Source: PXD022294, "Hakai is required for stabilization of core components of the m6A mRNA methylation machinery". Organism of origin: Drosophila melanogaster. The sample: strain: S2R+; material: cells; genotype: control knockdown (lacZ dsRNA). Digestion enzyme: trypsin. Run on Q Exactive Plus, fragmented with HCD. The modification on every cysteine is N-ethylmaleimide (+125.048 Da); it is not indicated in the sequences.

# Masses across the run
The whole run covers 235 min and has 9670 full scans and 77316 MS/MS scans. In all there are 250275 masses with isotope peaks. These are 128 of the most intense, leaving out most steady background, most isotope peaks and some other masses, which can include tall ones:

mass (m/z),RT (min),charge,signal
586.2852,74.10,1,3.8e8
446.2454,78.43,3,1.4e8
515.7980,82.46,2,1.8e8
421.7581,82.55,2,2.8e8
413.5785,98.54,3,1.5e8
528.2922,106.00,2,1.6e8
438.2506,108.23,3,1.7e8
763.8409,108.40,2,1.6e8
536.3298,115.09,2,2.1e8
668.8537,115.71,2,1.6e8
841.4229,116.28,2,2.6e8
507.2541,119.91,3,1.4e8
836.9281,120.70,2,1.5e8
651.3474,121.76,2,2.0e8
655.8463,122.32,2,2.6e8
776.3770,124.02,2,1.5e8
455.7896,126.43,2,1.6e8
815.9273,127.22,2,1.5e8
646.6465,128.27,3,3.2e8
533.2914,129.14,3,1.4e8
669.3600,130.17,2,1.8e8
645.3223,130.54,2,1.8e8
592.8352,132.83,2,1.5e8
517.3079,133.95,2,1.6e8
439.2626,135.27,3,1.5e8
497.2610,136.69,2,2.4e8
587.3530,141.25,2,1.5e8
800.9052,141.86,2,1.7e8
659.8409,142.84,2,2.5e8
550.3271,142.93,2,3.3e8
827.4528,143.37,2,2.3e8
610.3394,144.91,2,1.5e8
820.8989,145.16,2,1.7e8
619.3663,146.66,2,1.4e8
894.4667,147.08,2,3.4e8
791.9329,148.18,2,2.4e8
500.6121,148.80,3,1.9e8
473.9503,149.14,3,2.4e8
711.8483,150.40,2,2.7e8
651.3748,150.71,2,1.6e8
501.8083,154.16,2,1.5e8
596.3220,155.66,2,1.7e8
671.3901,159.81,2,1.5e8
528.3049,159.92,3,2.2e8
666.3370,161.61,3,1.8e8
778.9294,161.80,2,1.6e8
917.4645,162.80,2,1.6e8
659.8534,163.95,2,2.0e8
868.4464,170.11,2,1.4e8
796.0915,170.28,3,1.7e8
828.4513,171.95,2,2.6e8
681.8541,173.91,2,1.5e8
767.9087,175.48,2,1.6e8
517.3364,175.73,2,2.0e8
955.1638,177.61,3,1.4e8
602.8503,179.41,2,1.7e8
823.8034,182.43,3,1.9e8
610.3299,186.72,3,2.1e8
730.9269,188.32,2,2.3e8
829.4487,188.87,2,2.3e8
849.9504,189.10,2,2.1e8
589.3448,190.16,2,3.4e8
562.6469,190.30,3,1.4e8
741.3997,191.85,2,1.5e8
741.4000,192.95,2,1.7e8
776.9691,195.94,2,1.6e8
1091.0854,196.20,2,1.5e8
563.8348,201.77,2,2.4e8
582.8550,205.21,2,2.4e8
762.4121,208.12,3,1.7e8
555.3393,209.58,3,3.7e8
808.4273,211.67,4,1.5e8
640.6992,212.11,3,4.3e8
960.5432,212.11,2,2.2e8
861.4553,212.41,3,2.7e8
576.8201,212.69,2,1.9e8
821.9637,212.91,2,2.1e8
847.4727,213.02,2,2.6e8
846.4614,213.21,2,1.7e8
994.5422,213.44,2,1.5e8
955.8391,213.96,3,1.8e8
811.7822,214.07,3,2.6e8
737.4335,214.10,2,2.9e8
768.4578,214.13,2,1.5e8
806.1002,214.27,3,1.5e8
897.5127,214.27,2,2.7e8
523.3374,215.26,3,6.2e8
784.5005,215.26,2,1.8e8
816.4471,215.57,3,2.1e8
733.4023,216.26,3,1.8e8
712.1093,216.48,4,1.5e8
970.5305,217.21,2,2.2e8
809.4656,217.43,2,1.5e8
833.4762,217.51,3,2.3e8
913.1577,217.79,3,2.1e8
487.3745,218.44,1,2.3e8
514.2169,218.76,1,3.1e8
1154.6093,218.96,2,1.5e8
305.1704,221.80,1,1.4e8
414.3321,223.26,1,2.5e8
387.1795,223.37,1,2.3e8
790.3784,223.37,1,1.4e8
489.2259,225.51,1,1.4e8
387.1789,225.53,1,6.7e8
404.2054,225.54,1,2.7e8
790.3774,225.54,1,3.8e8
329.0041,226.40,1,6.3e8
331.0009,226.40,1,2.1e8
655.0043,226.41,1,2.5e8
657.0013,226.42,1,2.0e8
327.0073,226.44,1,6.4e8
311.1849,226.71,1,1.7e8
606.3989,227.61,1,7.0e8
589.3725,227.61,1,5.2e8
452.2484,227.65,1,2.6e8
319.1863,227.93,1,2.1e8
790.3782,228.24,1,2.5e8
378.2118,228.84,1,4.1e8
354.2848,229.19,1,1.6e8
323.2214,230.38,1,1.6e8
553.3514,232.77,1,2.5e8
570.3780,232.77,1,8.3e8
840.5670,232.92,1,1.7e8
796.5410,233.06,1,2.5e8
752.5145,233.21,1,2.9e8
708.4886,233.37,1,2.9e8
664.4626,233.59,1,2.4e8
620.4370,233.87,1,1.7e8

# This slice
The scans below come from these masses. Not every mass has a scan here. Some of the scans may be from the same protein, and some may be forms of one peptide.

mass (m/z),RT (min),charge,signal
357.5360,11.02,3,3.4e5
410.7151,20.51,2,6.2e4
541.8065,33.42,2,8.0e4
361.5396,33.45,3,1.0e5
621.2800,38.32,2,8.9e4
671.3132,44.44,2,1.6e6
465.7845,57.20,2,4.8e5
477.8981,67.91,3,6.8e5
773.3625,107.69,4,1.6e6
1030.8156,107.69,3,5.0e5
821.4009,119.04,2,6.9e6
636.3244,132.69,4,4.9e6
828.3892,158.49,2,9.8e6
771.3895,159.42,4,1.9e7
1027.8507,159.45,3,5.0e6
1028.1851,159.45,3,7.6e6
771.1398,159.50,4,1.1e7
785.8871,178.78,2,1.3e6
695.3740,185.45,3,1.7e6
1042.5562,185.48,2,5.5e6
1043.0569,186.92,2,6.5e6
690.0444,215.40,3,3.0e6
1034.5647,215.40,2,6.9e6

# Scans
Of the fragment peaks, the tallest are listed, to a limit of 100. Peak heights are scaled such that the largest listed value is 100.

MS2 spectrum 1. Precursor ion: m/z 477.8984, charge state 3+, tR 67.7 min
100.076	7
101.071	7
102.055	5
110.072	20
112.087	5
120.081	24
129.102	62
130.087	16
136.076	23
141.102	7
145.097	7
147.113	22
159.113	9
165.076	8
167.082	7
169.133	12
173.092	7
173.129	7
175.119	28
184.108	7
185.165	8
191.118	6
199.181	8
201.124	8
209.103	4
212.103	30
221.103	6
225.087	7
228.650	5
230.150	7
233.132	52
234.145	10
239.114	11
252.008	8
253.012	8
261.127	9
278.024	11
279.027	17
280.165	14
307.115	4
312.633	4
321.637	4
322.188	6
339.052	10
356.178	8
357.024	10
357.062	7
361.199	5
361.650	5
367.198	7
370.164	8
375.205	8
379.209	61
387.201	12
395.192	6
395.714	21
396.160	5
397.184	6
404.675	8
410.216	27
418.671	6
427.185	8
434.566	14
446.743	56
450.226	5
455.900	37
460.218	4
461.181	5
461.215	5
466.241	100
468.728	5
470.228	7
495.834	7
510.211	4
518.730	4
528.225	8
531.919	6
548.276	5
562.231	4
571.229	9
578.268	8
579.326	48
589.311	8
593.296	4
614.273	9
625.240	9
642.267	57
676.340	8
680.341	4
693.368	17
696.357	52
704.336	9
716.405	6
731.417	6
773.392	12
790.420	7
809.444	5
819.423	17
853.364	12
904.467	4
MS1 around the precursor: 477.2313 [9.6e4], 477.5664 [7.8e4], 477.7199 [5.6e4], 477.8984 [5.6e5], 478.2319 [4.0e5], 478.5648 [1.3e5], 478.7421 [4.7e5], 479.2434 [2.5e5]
Interpretation: ATM[Oxidation]HANPNLSGFR (confidence 0.99)
Source protein: a variant or close relative of Titin (clone 1.14, B7Z0I8)
Annotated peaks: 110.072 is imm(H), 112.087 is imm(R-NH3), 120.081 is imm(F), 145.097 is a2, 173.092 is b2, 175.119 is y1, 312.633 is b6-H2O 2+, 321.637 is b6 2+, 322.188 is y2, 361.199 is y3-H2O, 361.650 is b7-NH3 2+, 370.164 is b7 2+, 379.209 is y3, 387.201 is y7-NH3 2+, 395.714 is y7 2+, 397.184 is internal-ANPN, 418.671 is b8-NH3 2+, 427.185 is b8 2+, 466.241 is y4, 510.211 is b5-H2O, 518.730 is b10-NH3 2+, 528.225 is b5, 548.276 is y10-NH3 2+, 578.268 is b6-CH4SO, 579.326 is y5, 614.273 is a6, 625.240 is b6-NH3, 642.267 is b6, 676.340 is y6-NH3, 693.368 is y6, 773.392 is y7-NH3, 790.420 is y7, 853.364 is b8, 904.467 is y8

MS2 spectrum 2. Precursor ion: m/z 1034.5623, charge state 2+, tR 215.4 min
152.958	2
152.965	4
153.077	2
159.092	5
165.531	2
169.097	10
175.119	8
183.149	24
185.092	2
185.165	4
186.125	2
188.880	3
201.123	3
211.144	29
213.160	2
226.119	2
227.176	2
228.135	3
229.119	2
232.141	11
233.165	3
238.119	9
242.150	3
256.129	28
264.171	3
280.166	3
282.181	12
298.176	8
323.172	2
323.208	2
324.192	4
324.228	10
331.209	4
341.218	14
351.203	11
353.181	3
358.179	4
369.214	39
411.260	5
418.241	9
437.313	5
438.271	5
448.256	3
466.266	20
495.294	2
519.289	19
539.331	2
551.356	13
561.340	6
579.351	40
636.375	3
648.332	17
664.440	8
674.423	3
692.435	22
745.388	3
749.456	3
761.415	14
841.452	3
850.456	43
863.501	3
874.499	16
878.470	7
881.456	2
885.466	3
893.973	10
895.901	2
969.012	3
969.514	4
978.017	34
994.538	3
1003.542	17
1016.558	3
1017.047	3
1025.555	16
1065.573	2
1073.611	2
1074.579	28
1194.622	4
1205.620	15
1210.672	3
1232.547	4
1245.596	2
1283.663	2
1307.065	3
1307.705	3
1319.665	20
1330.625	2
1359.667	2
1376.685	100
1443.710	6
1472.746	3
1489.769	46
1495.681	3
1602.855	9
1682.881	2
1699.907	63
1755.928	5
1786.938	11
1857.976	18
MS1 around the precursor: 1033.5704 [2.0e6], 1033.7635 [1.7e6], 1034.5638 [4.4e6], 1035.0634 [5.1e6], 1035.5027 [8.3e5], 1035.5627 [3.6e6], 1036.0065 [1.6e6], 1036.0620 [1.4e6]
Interpretation: IPASPIIGNMAELLETSVGR (confidence 0.99)
Source protein: Titin (clone 1.14, B7Z0I8)
Annotated peaks: 169.097 is internal-PA, 175.119 is y1, 183.149 is a2, 185.092 is internal-SP, 211.144 is b2, 227.176 is internal-II, 232.141 is y2, 238.119 is internal-PAS-H2O, 256.129 is internal-PAS, 264.171 is b3-H2O, 280.166 is internal-SPI-H2O, 282.181 is b3, 298.176 is internal-SPI, 324.228 is internal-PII, 331.209 is y3, 341.218 is a4, 351.203 is b4-H2O, 353.181 is internal-PASP, 369.214 is b4, 411.260 is internal-SPII, 418.241 is y4, 438.271 is a5, 448.256 is b5-H2O, 466.266 is b5, 495.294 is internal-PIIGN, 519.289 is y5, 551.356 is a6, 561.340 is b6-H2O, 579.351 is b6, 648.332 is y6, 664.440 is a7, 674.423 is b7-H2O, 692.435 is b7, 745.388 is y14 2+, 749.456 is b8, 761.415 is y7, 841.452 is y16-H2O 2+, 850.456 is y16 2+, 863.501 is b9, 874.499 is y8, 885.466 is y17-NH3 2+, 893.973 is y17 2+, 969.012 is y19-H2O 2+, 969.514 is y19-NH3 2+, 978.017 is y19 2+, 994.538 is b10, 1003.542 is y9, 1025.555 is prec-H2O 2+, 1065.573 is b11, 1074.579 is y10, 1194.622 is b12, 1205.620 is y11, 1307.705 is b13, 1319.665 is y12, 1359.667 is y13-NH3, 1376.685 is y13, 1472.746 is y14-NH3, 1489.769 is y14, 1602.855 is y15, 1682.881 is y16-NH3, 1699.907 is y16, 1786.938 is y17, 1857.976 is y18

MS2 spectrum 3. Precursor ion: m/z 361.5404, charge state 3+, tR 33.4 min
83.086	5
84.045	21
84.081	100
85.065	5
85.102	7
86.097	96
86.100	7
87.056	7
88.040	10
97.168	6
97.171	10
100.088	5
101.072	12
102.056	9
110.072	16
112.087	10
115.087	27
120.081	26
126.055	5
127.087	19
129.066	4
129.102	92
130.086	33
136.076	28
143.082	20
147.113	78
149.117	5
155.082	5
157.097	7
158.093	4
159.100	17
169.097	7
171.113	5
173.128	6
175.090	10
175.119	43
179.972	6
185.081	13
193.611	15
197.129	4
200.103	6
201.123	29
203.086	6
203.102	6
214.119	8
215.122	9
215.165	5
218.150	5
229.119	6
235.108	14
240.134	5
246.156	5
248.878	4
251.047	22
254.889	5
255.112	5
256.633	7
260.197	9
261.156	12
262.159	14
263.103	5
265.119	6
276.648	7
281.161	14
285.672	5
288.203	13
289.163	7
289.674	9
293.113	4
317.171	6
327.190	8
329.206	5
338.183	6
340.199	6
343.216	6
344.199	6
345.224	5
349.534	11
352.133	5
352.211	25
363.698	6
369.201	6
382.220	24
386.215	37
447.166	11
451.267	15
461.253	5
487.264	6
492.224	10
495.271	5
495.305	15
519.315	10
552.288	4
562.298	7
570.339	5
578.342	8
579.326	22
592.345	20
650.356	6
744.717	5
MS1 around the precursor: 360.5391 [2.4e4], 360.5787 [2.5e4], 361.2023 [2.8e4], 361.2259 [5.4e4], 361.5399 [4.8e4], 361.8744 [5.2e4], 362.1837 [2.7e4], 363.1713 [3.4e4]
Interpretation: RPAGITTPNR (confidence 0.90)
Source protein: Titin (clone 1.14, B7Z0I8)
Annotated peaks: 86.097 is imm(L/I), 87.056 is imm(N), 112.087 is imm(R-NH3), 158.093 is y1-NH3, 175.119 is y1, 193.611 is y3 2+, 289.163 is y2, 289.674 is b6-H2O 2+, 340.199 is b7-H2O 2+, 382.220 is b4, 386.215 is y3, 487.264 is y4, 495.305 is b5, 578.342 is b6-H2O, 579.326 is b6-NH3

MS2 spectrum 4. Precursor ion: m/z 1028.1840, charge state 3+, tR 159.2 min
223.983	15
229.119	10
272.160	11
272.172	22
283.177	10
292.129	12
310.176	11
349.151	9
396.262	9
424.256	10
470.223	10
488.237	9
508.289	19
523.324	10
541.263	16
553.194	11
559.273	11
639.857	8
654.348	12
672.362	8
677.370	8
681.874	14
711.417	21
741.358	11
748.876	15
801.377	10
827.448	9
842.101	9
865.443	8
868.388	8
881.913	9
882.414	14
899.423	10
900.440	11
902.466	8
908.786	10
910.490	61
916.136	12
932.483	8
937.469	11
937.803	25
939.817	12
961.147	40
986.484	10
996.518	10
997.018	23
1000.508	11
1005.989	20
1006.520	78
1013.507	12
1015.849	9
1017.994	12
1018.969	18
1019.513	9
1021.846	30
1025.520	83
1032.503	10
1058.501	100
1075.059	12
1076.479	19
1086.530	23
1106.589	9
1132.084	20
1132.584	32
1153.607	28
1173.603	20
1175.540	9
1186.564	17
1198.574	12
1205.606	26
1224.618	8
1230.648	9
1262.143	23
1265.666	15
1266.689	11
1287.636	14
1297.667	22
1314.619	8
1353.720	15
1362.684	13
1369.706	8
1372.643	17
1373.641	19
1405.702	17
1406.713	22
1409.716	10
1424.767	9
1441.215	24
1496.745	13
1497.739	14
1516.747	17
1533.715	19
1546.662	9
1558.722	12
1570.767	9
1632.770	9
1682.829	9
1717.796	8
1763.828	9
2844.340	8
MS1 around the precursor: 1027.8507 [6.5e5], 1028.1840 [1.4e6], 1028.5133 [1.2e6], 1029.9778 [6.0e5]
Interpretation: TVASEALM[Oxidation]NVGHTATASASLKDPLTSTTYK as its M+1 isotope (confidence 0.99)
Source protein: a variant or close relative of Titin (clone 1.14, B7Z0I8)
Annotated peaks: 272.160 is b3, 310.176 is y2, 470.223 is b5-H2O, 488.237 is b5, 541.263 is b6-H2O, 559.273 is b6, 654.348 is b7-H2O, 672.362 is b7, 677.370 is y12 2+, 741.358 is b15-H2O 2+, 801.377 is b8-H2O, 899.423 is b19-H2O 2+, 910.490 is y8, 937.469 is y27 3+, 937.803 is y27 3+ isotope, 961.147 is y28 3+, 997.018 is y19 2+, 1006.520 is prec-CH4SO 3+, 1021.846 is prec-H2O 3+, 1025.520 is y9, 1032.503 is b10, 1075.059 is y21 2+, 1086.530 is b22 2+, 1132.084 is y22 2+, 1132.584 is y22 2+ isotope, 1153.607 is y10, 1173.603 is y23-CH4SO 2+, 1205.606 is y23 2+, 1262.143 is y24 2+, 1265.666 is y25-CH4SO 2+, 1266.689 is y11, 1297.667 is y25 2+, 1353.720 is y12, 1405.702 is y27 2+, 1424.767 is y13, 1441.215 is y28 2+, 1570.767 is b16

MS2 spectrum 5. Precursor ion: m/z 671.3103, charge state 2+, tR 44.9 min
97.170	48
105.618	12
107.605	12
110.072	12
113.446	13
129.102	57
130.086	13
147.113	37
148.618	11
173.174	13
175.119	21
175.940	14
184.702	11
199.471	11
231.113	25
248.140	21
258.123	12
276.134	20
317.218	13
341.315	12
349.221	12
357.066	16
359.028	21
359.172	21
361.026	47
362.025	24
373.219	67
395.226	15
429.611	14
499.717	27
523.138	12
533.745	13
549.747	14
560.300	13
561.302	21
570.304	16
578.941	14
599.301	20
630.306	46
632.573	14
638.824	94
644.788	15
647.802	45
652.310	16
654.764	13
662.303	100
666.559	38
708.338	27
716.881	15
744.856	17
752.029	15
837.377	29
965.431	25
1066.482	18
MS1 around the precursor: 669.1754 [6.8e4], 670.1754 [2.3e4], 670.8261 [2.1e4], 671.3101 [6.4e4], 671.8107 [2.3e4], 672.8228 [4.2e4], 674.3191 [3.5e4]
Interpretation: QFTQEM[Oxidation]STPTR (confidence 0.99)
Source protein: Titin (clone 1.14, B7Z0I8)
Annotated peaks: 175.119 is y1, 248.140 is a2, 258.123 is b2-H2O, 276.134 is b2, 359.172 is b3-H2O, 373.219 is y3, 533.745 is y9 2+, 561.302 is y5, 662.303 is prec-H2O 2+, 708.338 is y6, 837.377 is y7, 965.431 is y8, 1066.482 is y9

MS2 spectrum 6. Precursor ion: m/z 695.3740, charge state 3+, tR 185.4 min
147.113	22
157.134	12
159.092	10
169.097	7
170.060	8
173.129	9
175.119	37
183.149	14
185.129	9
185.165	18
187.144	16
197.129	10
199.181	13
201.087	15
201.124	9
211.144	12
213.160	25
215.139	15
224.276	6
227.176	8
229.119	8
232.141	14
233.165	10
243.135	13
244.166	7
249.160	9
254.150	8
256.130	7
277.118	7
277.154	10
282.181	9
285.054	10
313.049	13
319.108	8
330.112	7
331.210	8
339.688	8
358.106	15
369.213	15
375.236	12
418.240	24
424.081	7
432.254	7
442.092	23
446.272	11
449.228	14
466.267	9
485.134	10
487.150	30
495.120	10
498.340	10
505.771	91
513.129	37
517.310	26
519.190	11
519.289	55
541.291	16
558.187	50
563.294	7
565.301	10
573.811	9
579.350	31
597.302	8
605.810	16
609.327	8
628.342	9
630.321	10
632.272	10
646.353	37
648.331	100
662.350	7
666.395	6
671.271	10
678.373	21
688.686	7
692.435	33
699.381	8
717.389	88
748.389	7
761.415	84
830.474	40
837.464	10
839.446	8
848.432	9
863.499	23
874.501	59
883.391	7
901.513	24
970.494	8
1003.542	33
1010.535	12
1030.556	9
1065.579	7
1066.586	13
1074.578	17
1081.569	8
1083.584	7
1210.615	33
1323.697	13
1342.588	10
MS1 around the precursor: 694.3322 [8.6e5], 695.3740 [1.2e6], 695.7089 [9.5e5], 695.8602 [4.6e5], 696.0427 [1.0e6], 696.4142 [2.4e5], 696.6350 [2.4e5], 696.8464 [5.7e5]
Against scan 2, the neutral mass is about 15.99 Da heavier. Recurring here: scan 2's y3, y4, y5, y6, y7, y8, y9 and y10. Moved by the same mass: scan 2's b10 to 1010.535, b11 to 1081.569, b12 to 1210.615, b13 to 1323.697.
Interpretation: IPASPIIGNM[Oxidation]AELLETSVGR (confidence 0.95)
Source protein: Titin (clone 1.14, B7Z0I8)
Annotated peaks: 175.119 is y1, 183.149 is a2, 211.144 is b2, 232.141 is y2, 256.130 is internal-PAS, 282.181 is b3, 319.108 is internal-GNM[Oxidation], 331.210 is y3, 369.213 is b4, 418.240 is y4, 466.267 is b5, 519.289 is y5, 579.350 is b6, 630.321 is y6-H2O, 648.331 is y6, 692.435 is b7, 761.415 is y7, 863.499 is b9, 874.501 is y8, 1003.542 is y9, 1010.535 is b10, 1074.578 is y10, 1081.569 is b11, 1210.615 is b12, 1323.697 is b13

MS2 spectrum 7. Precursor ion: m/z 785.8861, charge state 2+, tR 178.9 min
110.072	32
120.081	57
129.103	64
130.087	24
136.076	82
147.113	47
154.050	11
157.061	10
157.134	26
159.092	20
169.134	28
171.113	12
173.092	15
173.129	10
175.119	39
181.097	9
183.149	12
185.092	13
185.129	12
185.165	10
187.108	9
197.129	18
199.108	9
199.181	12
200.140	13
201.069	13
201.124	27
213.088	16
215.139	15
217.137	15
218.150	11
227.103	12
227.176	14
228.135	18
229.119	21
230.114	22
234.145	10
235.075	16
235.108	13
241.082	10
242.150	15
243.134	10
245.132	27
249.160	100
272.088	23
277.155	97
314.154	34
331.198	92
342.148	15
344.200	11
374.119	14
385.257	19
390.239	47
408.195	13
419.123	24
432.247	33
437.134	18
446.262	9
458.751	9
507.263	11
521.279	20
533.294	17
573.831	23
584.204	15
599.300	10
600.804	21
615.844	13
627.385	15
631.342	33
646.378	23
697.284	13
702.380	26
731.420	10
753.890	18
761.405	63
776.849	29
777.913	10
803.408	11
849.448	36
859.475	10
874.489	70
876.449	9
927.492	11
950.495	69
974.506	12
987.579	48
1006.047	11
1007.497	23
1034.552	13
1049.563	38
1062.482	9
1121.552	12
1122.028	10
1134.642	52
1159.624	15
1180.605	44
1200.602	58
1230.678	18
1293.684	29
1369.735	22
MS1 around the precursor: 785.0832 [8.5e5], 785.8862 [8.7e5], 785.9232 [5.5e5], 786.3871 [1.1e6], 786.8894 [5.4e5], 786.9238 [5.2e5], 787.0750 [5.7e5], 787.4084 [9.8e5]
Interpretation: DSSM[Oxidation]FLIDLTTPSK (confidence 0.99)
Source protein: Titin (clone 1.14, B7Z0I8)
Annotated peaks: 120.081 is imm(F), 129.103 is y1-H2O, 130.087 is y1-NH3, 147.113 is y1, 234.145 is y2, 272.088 is b3-H2O, 331.198 is y3, 408.195 is internal-M[Oxidation]FL, 419.123 is b4-H2O, 432.247 is y4, 437.134 is b4, 521.279 is internal-M[Oxidation]FLI, 533.294 is y5, 584.204 is b5, 646.378 is y6, 697.284 is b6, 753.890 is prec-CH4SO 2+, 761.405 is y7, 874.489 is y8, 987.579 is y9, 1134.642 is y10

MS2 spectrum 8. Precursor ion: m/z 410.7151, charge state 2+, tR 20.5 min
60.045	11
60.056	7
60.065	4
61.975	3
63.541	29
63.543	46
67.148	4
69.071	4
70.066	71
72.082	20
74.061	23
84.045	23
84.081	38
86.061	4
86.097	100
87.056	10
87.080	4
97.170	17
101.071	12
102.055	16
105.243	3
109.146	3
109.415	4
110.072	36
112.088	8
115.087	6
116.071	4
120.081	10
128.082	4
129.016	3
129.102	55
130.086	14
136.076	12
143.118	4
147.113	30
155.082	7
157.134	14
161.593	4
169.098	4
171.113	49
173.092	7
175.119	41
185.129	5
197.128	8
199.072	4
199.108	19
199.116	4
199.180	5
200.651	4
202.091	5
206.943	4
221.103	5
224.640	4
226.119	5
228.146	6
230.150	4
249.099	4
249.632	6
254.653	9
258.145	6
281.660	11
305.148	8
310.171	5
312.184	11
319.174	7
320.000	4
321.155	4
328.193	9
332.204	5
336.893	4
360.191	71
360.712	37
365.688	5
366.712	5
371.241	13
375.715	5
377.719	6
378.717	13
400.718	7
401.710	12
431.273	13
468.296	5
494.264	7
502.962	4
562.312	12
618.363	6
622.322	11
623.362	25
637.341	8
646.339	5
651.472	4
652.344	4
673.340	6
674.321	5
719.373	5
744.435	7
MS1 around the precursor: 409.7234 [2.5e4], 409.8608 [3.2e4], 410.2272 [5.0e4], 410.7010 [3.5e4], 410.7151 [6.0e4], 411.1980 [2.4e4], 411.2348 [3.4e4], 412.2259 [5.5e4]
Interpretation: TPQSLM[Oxidation]K (confidence 0.95)
Source protein: Titin (clone 1.14, B7Z0I8)
Annotated peaks: 60.045 is imm(S), 70.066 is imm(P), 74.061 is a1, 84.045 is imm(Q-NH3), 84.081 is imm(K-NH3), 86.097 is imm(L/I), 101.071 is imm(Q), 129.102 is y1-H2O, 130.086 is y1-NH3, 147.113 is y1, 171.113 is a2, 199.108 is b2, 230.150 is y2-CH4SO, 328.193 is y6-CH4SO 2+, 360.191 is y6 2+, 378.717 is prec-CH4SO 2+, 401.710 is prec-H2O 2+, 494.264 is y4, 622.322 is y5, 674.321 is b6, 719.373 is y6

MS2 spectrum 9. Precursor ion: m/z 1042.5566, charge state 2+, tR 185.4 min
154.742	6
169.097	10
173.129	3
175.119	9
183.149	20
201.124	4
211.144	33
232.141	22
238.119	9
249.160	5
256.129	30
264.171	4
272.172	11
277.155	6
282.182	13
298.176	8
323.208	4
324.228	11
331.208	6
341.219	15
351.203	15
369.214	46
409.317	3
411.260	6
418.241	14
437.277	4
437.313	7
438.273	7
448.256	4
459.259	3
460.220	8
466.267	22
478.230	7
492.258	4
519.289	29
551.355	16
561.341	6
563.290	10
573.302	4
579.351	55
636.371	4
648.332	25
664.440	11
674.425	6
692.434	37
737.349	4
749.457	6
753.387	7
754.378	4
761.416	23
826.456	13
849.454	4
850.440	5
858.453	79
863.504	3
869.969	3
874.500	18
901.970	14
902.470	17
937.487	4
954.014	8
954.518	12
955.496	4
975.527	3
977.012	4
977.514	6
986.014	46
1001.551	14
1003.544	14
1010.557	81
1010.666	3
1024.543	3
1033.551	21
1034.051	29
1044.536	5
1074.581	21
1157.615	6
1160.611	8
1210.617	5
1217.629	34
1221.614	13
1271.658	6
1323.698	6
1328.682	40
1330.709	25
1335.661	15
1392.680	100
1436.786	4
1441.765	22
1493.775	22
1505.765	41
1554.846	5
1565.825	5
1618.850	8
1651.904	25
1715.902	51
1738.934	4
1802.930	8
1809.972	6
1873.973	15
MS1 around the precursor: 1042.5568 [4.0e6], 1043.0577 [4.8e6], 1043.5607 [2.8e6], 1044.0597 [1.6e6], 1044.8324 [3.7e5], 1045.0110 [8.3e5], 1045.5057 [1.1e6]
The same neutral mass as scan 6, at another charge and at about the same time. Shared peaks include scan 6's y3, y4, y5, y6, y7, y8, y9 and y10.
Interpretation: IPASPIIGNM[Oxidation]AELLETSVGR (confidence 0.99)
Source protein: Titin (clone 1.14, B7Z0I8)
Annotated peaks: 169.097 is internal-PA, 175.119 is y1, 183.149 is a2, 211.144 is b2, 232.141 is y2, 238.119 is internal-PAS-H2O, 256.129 is internal-PAS, 264.171 is b3-H2O, 282.182 is b3, 298.176 is internal-SPI, 324.228 is internal-PII, 331.208 is y3, 341.219 is a4, 351.203 is b4-H2O, 369.214 is b4, 411.260 is internal-SPII, 418.241 is y4, 438.273 is a5, 448.256 is b5-H2O, 466.267 is b5, 519.289 is y5, 551.355 is a6, 561.341 is b6-H2O, 579.351 is b6, 648.332 is y6, 664.440 is a7, 674.425 is b7-H2O, 692.434 is b7, 749.457 is b8, 753.387 is y14 2+, 761.416 is y7, 826.456 is y16-CH4SO 2+, 849.454 is y16-H2O 2+, 858.453 is y16 2+, 863.504 is b9, 869.969 is y17-CH4SO 2+, 874.500 is y8, 901.970 is y17 2+, 902.470 is y17 2+ isotope, 937.487 is y18 2+, 954.014 is y19-CH4SO 2+, 954.518 is y19-CH4SO 2+ isotope, 977.012 is y19-H2O 2+, 977.514 is y19-H2O 2+ isotope, 986.014 is y19 2+, 1003.544 is y9, 1010.557 is prec-CH4SO 2+, 1033.551 is prec-H2O 2+, 1034.051 is prec-NH3 2+, 1074.581 is y10, 1157.615 is y11-CH4SO, 1210.617 is b12, 1221.614 is y11, 1271.658 is y12-CH4SO, 1323.698 is b13, 1328.682 is y13-CH4SO, 1335.661 is y12, 1392.680 is y13, 1436.786 is b14, 1441.765 is y14-CH4SO, 1505.765 is y14, 1554.846 is y15-CH4SO, 1565.825 is b15, 1618.850 is y15, 1651.904 is y16-CH4SO, 1715.902 is y16, 1738.934 is y17-CH4SO, 1802.930 is y17, 1809.972 is y18-CH4SO, 1873.973 is y18
Probable second peptide in the scan: IYNSLYIGGQDALIAGYPR (2+), giving 272.172 is y2, 277.155 is b2, 478.230 is b4, 492.258 is y4, 563.290 is y5, 754.378 is b6, 975.527 is y9, 1160.611 is y11, 1217.629 is y12, 1330.709 is y13, 1493.775 is y14

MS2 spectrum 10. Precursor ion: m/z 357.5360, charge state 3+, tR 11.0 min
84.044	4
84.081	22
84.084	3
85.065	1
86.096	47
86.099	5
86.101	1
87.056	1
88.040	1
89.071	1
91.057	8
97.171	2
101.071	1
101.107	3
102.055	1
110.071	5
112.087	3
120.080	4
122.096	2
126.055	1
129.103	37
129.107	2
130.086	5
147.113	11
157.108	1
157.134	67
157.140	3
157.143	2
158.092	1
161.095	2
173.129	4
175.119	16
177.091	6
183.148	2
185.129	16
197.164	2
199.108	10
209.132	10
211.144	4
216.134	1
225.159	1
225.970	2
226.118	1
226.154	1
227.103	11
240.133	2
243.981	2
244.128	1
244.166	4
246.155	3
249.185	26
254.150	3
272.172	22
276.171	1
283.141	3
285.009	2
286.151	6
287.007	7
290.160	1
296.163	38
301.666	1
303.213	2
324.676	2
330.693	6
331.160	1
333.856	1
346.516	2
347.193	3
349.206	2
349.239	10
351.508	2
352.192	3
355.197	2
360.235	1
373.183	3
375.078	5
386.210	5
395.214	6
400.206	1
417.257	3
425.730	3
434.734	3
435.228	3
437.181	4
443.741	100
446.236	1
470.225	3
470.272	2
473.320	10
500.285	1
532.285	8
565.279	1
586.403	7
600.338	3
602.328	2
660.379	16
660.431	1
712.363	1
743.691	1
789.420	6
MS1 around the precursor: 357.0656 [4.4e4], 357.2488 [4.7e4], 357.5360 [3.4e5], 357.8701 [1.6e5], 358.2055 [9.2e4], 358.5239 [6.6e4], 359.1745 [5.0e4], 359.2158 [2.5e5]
Interpretation: ALPEKDNKR (confidence 0.99)
Source protein: Titin (clone 1.14, B7Z0I8)
Annotated peaks: 84.044 is imm(E-H2O), 84.081 is imm(K-NH3), 86.096 is imm(L/I), 87.056 is imm(N), 88.040 is imm(D), 101.107 is imm(K), 102.055 is imm(E), 112.087 is imm(R-NH3), 157.108 is y1-H2O, 157.134 is a2, 158.092 is y1-NH3, 175.119 is y1, 183.148 is internal-LP-CO, 185.129 is b2, 199.108 is internal-PE-CO, 209.132 is y3 2+, 211.144 is internal-LP, 216.134 is internal-KD-CO, 227.103 is internal-PE, 244.128 is internal-KD, 296.163 is y7 3+, 303.213 is y2, 330.693 is y5 2+, 333.856 is y8 3+, 355.197 is internal-PEK, 386.210 is y6-H2O 2+, 395.214 is y6 2+, 417.257 is y3, 434.734 is y7-H2O 2+, 435.228 is y7-NH3 2+, 443.741 is y7 2+, 470.225 is internal-PEKD, 500.285 is y8 2+, 532.285 is y4, 660.379 is y5, 712.363 is internal-PEKDNK, 789.420 is y6

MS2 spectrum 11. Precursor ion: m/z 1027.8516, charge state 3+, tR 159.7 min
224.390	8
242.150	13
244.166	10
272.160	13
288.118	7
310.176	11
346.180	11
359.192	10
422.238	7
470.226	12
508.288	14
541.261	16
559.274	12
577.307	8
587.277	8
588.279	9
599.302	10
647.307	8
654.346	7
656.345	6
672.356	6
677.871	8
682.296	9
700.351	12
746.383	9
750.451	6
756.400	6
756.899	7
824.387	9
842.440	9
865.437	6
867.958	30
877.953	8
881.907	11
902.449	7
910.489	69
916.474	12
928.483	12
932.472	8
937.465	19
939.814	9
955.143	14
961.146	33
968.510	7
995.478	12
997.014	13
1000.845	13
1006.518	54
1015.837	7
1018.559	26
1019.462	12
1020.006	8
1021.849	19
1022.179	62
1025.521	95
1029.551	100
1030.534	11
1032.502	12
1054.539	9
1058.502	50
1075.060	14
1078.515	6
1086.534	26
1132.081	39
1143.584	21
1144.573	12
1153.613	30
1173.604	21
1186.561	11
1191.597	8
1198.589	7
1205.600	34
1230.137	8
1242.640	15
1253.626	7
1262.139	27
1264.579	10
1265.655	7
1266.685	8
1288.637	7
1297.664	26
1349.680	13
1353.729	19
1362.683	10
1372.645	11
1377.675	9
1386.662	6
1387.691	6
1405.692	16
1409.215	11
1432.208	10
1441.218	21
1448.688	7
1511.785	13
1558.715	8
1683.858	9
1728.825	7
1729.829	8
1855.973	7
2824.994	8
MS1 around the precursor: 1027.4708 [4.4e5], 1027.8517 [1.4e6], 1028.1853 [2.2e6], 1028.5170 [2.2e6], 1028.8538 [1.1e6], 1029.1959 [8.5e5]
Interpretation: TVASEALM[Oxidation]NVGHTATASASLKDPLTSTTYK (confidence 0.99)
Source protein: a variant or close relative of Titin (clone 1.14, B7Z0I8)
Annotated peaks: 244.166 is a3, 272.160 is b3, 288.118 is internal-ASE, 310.176 is y2, 359.192 is b4, 470.226 is b5-H2O, 541.261 is b6-H2O, 559.274 is b6, 577.307 is y10 2+, 599.302 is y5, 654.346 is b7-H2O, 672.356 is b7, 700.351 is y6, 756.400 is y14 2+, 756.899 is y14 2+ isotope, 842.440 is y16 2+, 877.953 is y17 2+, 910.489 is y8, 928.483 is y18 2+, 937.465 is y27 3+, 961.146 is y28 3+, 968.510 is b10-CH4SO, 997.014 is y19 2+, 1006.518 is prec-CH4SO 3+, 1020.006 is b21-H2O 2+, 1021.849 is prec-H2O 3+, 1022.179 is prec-NH3 3+, 1025.521 is y9, 1032.502 is b10, 1075.060 is y21 2+, 1086.534 is b22 2+, 1132.081 is y22 2+, 1153.613 is y10, 1173.604 is y23-CH4SO 2+, 1191.597 is b24 2+, 1205.600 is y23 2+, 1230.137 is y24-CH4SO 2+, 1253.626 is y24-NH3 2+, 1262.139 is y24 2+, 1265.655 is y25-CH4SO 2+, 1266.685 is y11, 1288.637 is y25-H2O 2+, 1297.664 is y25 2+, 1353.729 is y12, 1377.675 is b28-H2O 2+, 1405.692 is y27 2+, 1409.215 is y28-CH4SO 2+, 1432.208 is y28-H2O 2+, 1441.218 is y28 2+, 1511.785 is y14, 1683.858 is y16, 1728.825 is b18, 1729.829 is b18 isotope, 1855.973 is y18

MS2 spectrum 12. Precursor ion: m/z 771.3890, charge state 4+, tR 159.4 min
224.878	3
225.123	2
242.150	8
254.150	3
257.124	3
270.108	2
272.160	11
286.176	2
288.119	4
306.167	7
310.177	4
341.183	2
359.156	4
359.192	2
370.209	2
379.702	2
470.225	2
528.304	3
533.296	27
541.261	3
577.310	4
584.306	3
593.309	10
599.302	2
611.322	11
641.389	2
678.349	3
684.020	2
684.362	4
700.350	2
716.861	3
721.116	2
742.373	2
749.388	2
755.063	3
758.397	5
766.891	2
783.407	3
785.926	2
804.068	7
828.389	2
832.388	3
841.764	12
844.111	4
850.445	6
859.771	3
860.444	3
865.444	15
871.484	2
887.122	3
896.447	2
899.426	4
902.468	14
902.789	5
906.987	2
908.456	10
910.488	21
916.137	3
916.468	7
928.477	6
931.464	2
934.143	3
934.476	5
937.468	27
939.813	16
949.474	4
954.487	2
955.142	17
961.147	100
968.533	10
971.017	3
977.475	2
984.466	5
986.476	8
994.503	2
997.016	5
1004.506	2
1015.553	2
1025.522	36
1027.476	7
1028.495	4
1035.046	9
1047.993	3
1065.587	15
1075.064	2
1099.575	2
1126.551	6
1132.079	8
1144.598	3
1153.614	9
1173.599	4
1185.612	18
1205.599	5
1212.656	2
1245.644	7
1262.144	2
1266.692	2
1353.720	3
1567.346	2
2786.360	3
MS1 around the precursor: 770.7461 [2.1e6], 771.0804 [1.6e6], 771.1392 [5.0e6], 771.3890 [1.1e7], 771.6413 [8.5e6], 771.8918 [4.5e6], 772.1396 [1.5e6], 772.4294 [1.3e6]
Interpretation: TVASEALM[Oxidation]NVGHTATASASLKDPLTSTTYK as its M+1 isotope (confidence 0.99)
Source protein: a variant or close relative of Titin (clone 1.14, B7Z0I8)
Annotated peaks: 254.150 is b3-H2O, 270.108 is internal-ASE-H2O, 272.160 is b3, 288.119 is internal-ASE, 310.177 is y2, 341.183 is b4-H2O, 359.156 is internal-ASEA, 359.192 is b4, 470.225 is b5-H2O, 541.261 is b6-H2O, 577.310 is y10 2+, 599.302 is y5, 684.020 is y20 3+, 700.350 is y6, 721.116 is y28 4+, 755.063 is y22 3+, 766.891 is prec-NH3 4+, 783.407 is y15-NH3 2+, 804.068 is y23 3+, 841.764 is y24 3+, 865.444 is y25 3+, 899.426 is b19-H2O 2+, 908.456 is y26 3+, 910.488 is y8, 928.477 is y18 2+, 937.468 is y27 3+, 961.147 is y28 3+, 997.016 is y19 2+, 1025.522 is y9, 1075.064 is y21 2+, 1126.551 is b23-NH3 2+, 1132.079 is y22 2+, 1153.614 is y10, 1173.599 is y23-CH4SO 2+, 1205.599 is y23 2+, 1262.144 is y24 2+, 1266.692 is y11, 1353.720 is y12

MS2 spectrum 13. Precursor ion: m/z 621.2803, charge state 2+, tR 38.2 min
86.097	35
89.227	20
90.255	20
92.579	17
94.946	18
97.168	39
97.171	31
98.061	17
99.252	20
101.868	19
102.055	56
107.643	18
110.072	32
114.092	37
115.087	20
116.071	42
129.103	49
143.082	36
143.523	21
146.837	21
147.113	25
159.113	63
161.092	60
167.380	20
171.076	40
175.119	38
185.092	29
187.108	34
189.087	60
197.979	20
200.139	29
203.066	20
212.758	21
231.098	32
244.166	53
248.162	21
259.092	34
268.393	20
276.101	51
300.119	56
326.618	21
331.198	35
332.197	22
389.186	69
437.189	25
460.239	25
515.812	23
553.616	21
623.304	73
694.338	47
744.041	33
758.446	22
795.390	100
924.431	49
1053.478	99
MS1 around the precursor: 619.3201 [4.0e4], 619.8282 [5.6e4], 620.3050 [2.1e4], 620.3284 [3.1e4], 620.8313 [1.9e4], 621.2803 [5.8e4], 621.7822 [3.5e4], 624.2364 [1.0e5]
Interpretation: STEETAYESPK (confidence 0.99)
Source protein: Titin (clone 1.14, B7Z0I8)
Annotated peaks: 102.055 is imm(E), 129.103 is y1-H2O, 147.113 is y1, 161.092 is a2, 171.076 is b2-H2O, 185.092 is internal-SP, 189.087 is b2, 231.098 is internal-TE, 244.166 is y2, 259.092 is internal-EE, 300.119 is b3-H2O, 331.198 is y3, 460.239 is y4, 623.304 is y5, 694.338 is y6, 795.390 is y7, 924.431 is y8, 1053.478 is y9

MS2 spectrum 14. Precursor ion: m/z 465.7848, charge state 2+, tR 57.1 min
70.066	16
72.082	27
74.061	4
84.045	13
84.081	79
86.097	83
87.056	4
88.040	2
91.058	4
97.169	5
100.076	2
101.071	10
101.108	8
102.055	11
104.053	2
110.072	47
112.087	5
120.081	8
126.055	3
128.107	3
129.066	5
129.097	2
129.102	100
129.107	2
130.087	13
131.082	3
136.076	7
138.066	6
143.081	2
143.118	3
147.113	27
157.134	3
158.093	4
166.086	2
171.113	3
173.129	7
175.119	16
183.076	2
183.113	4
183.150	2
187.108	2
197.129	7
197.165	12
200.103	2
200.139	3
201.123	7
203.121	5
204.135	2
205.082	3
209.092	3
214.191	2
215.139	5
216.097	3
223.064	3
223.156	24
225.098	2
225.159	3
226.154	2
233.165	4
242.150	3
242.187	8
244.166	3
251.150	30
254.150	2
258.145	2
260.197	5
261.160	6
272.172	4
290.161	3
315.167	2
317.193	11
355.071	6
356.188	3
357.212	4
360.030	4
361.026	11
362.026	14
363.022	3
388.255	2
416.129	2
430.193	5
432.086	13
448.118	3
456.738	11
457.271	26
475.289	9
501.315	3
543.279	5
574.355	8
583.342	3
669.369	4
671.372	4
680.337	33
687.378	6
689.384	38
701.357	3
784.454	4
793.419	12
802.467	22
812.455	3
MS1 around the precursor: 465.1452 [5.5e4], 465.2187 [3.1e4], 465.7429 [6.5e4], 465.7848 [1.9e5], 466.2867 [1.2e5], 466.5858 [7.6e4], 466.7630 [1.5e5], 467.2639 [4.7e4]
Interpretation: KIDVSQIK (confidence 0.99)
Source protein: Titin (clone 1.14, B7Z0I8)
Annotated peaks: 72.082 is imm(V), 84.045 is imm(Q-NH3), 84.081 is imm(K-NH3), 86.097 is imm(L/I), 88.040 is imm(D), 101.071 is imm(Q), 101.108 is a1, 129.102 is y1-H2O, 130.087 is y1-NH3, 147.113 is y1, 214.191 is a2, 225.159 is b2-NH3, 242.187 is b2, 260.197 is y2, 315.167 is internal-VSQ, 357.212 is b3, 388.255 is y3, 430.193 is internal-DVSQ, 457.271 is prec-NH3 2+, 475.289 is y4, 574.355 is y5, 671.372 is b6, 689.384 is y6, 784.454 is b7, 802.467 is y7

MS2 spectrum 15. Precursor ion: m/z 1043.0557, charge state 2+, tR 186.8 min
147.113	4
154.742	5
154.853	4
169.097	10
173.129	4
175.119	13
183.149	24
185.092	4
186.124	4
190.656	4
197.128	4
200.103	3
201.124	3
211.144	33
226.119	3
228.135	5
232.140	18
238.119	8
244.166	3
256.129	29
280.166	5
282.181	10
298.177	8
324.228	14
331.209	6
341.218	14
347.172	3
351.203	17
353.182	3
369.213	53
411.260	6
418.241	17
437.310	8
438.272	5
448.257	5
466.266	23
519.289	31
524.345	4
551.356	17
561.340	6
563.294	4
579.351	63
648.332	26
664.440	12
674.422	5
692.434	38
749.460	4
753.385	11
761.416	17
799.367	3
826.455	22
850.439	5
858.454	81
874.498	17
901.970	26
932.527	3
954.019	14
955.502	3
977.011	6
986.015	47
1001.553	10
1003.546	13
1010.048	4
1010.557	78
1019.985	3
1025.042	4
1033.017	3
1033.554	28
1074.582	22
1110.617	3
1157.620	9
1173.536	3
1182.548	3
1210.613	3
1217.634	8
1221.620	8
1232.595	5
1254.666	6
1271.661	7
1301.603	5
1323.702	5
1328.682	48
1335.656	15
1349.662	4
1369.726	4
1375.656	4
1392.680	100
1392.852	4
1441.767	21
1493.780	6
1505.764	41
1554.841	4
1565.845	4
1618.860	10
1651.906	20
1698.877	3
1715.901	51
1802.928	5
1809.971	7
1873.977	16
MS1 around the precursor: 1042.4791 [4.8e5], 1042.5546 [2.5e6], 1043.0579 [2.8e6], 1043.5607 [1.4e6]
Interpretation: IPASPIIGNM[Oxidation]AELLETSVGR as its M+1 isotope (confidence 0.99)
Source protein: Titin (clone 1.14, B7Z0I8)
Annotated peaks: 169.097 is internal-PA, 175.119 is y1, 183.149 is a2, 185.092 is internal-SP, 211.144 is b2, 232.140 is y2, 238.119 is internal-PAS-H2O, 256.129 is internal-PAS, 280.166 is internal-SPI-H2O, 282.181 is b3, 298.177 is internal-SPI, 324.228 is internal-PII, 331.209 is y3, 341.218 is a4, 351.203 is b4-H2O, 353.182 is internal-PASP, 369.213 is b4, 411.260 is internal-SPII, 418.241 is y4, 438.272 is a5, 448.257 is b5-H2O, 466.266 is b5, 519.289 is y5, 551.356 is a6, 561.340 is b6-H2O, 579.351 is b6, 648.332 is y6, 664.440 is a7, 674.422 is b7-H2O, 692.434 is b7, 749.460 is b8, 753.385 is y14 2+, 761.416 is y7, 826.455 is y16-CH4SO 2+, 858.454 is y16 2+, 874.498 is y8, 901.970 is y17 2+, 954.019 is y19-CH4SO 2+, 977.011 is y19-H2O 2+, 986.015 is y19 2+, 1003.546 is y9, 1010.557 is prec-CH4SO 2+, 1033.554 is prec-H2O 2+, 1074.582 is y10, 1157.620 is y11-CH4SO, 1210.613 is b12, 1221.620 is y11, 1271.661 is y12-CH4SO, 1323.702 is b13, 1328.682 is y13-CH4SO, 1335.656 is y12, 1375.656 is y13-NH3, 1392.680 is y13, 1441.767 is y14-CH4SO, 1505.764 is y14, 1554.841 is y15-CH4SO, 1618.860 is y15, 1651.906 is y16-CH4SO, 1698.877 is y16-NH3, 1715.901 is y16, 1802.928 is y17, 1809.971 is y18-CH4SO, 1873.977 is y18

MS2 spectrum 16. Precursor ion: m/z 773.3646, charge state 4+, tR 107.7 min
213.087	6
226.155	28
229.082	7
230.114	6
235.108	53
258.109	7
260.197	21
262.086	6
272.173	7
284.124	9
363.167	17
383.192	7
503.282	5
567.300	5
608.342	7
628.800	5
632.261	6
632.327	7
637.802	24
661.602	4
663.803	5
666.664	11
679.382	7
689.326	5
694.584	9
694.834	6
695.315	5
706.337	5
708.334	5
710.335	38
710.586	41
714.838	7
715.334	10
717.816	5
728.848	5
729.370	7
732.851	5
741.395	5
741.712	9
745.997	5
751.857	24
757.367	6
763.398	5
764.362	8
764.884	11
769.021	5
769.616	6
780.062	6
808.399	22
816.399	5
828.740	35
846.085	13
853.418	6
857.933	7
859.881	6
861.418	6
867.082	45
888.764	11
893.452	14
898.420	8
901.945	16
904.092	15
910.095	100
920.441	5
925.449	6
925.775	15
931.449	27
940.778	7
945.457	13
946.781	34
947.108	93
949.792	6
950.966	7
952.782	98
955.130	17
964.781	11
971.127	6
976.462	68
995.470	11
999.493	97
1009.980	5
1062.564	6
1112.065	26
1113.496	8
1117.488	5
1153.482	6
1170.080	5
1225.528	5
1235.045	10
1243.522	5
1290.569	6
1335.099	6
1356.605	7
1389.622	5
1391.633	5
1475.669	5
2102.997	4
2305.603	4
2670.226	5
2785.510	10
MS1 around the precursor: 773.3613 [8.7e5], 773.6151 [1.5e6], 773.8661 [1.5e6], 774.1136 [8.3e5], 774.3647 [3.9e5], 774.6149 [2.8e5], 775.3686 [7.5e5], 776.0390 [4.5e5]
Interpretation: YAQEDM[Oxidation]NPKPDAVILDQNERDENELK (confidence 0.99)
Source protein: Titin (clone 1.14, B7Z0I8)
Annotated peaks: 213.087 is internal-PD, 226.155 is internal-PK, 230.114 is internal-QE-CO, 235.108 is b2, 258.109 is internal-QE, 260.197 is y2, 262.086 is internal-M[Oxidation]N, 284.124 is internal-PDA, 363.167 is b3, 383.192 is internal-PDAV, 503.282 is y4, 608.342 is internal-PKPDAV, 628.800 is y10-H2O 2+, 632.327 is y5, 637.802 is y10 2+, 666.664 is y17 3+, 695.315 is y11 2+, 714.838 is y24 4+, 741.712 is y19 3+, 751.857 is y12 2+, 757.367 is prec-CH4SO 4+, 808.399 is y13 2+, 828.740 is y21 3+, 857.933 is y14 2+, 867.082 is y22 3+, 893.452 is y15 2+, 910.095 is y23 3+, 950.966 is y16 2+, 952.782 is y24 3+, 976.462 is y25 3+, 999.493 is y17 2+, 1112.065 is y19 2+, 1389.622 is y11

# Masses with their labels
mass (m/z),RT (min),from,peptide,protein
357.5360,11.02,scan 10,ALPEKDNKR,clone 1.14
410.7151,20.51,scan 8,TPQSLM[Oxidation]K,clone 1.14
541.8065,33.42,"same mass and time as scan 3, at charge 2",RPAGITTPNR,clone 1.14
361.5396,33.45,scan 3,RPAGITTPNR,clone 1.14
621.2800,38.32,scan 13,STEETAYESPK,clone 1.14
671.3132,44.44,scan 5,QFTQEM[Oxidation]STPTR,clone 1.14
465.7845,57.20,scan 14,KIDVSQIK,clone 1.14
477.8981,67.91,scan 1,ATM[Oxidation]HANPNLSGFR,a variant or close relative of clone 1.14
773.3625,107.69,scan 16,YAQEDM[Oxidation]NPKPDAVILDQNERDENELK,clone 1.14
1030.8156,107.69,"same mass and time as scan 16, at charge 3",YAQEDM[Oxidation]NPKPDAVILDQNERDENELK,clone 1.14
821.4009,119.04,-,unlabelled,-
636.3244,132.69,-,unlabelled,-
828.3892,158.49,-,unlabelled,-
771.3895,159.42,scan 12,TVASEALM[Oxidation]NVGHTATASASLKDPLTSTTYK as its M+1 isotope,a variant or close relative of clone 1.14
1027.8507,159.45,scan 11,TVASEALM[Oxidation]NVGHTATASASLKDPLTSTTYK,a variant or close relative of clone 1.14
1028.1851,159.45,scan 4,TVASEALM[Oxidation]NVGHTATASASLKDPLTSTTYK as its M+1 isotope,a variant or close relative of clone 1.14
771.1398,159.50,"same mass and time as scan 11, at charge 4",TVASEALM[Oxidation]NVGHTATASASLKDPLTSTTYK,a variant or close relative of clone 1.14
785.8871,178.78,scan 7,DSSM[Oxidation]FLIDLTTPSK,clone 1.14
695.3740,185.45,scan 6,IPASPIIGNM[Oxidation]AELLETSVGR,clone 1.14
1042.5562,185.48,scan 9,IPASPIIGNM[Oxidation]AELLETSVGR,clone 1.14
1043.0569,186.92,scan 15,IPASPIIGNM[Oxidation]AELLETSVGR as its M+1 isotope,clone 1.14
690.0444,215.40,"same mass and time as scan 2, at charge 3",IPASPIIGNMAELLETSVGR,clone 1.14
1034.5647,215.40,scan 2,IPASPIIGNMAELLETSVGR,clone 1.14

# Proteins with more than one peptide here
- Scans 1, 2, 3, 4, 5, 6, 7, 8, 9, 10, 11, 12, 13, 14, 15 and 16: 11 peptides of Titin (clone 1.14, B7Z0I8) or of its close relatives.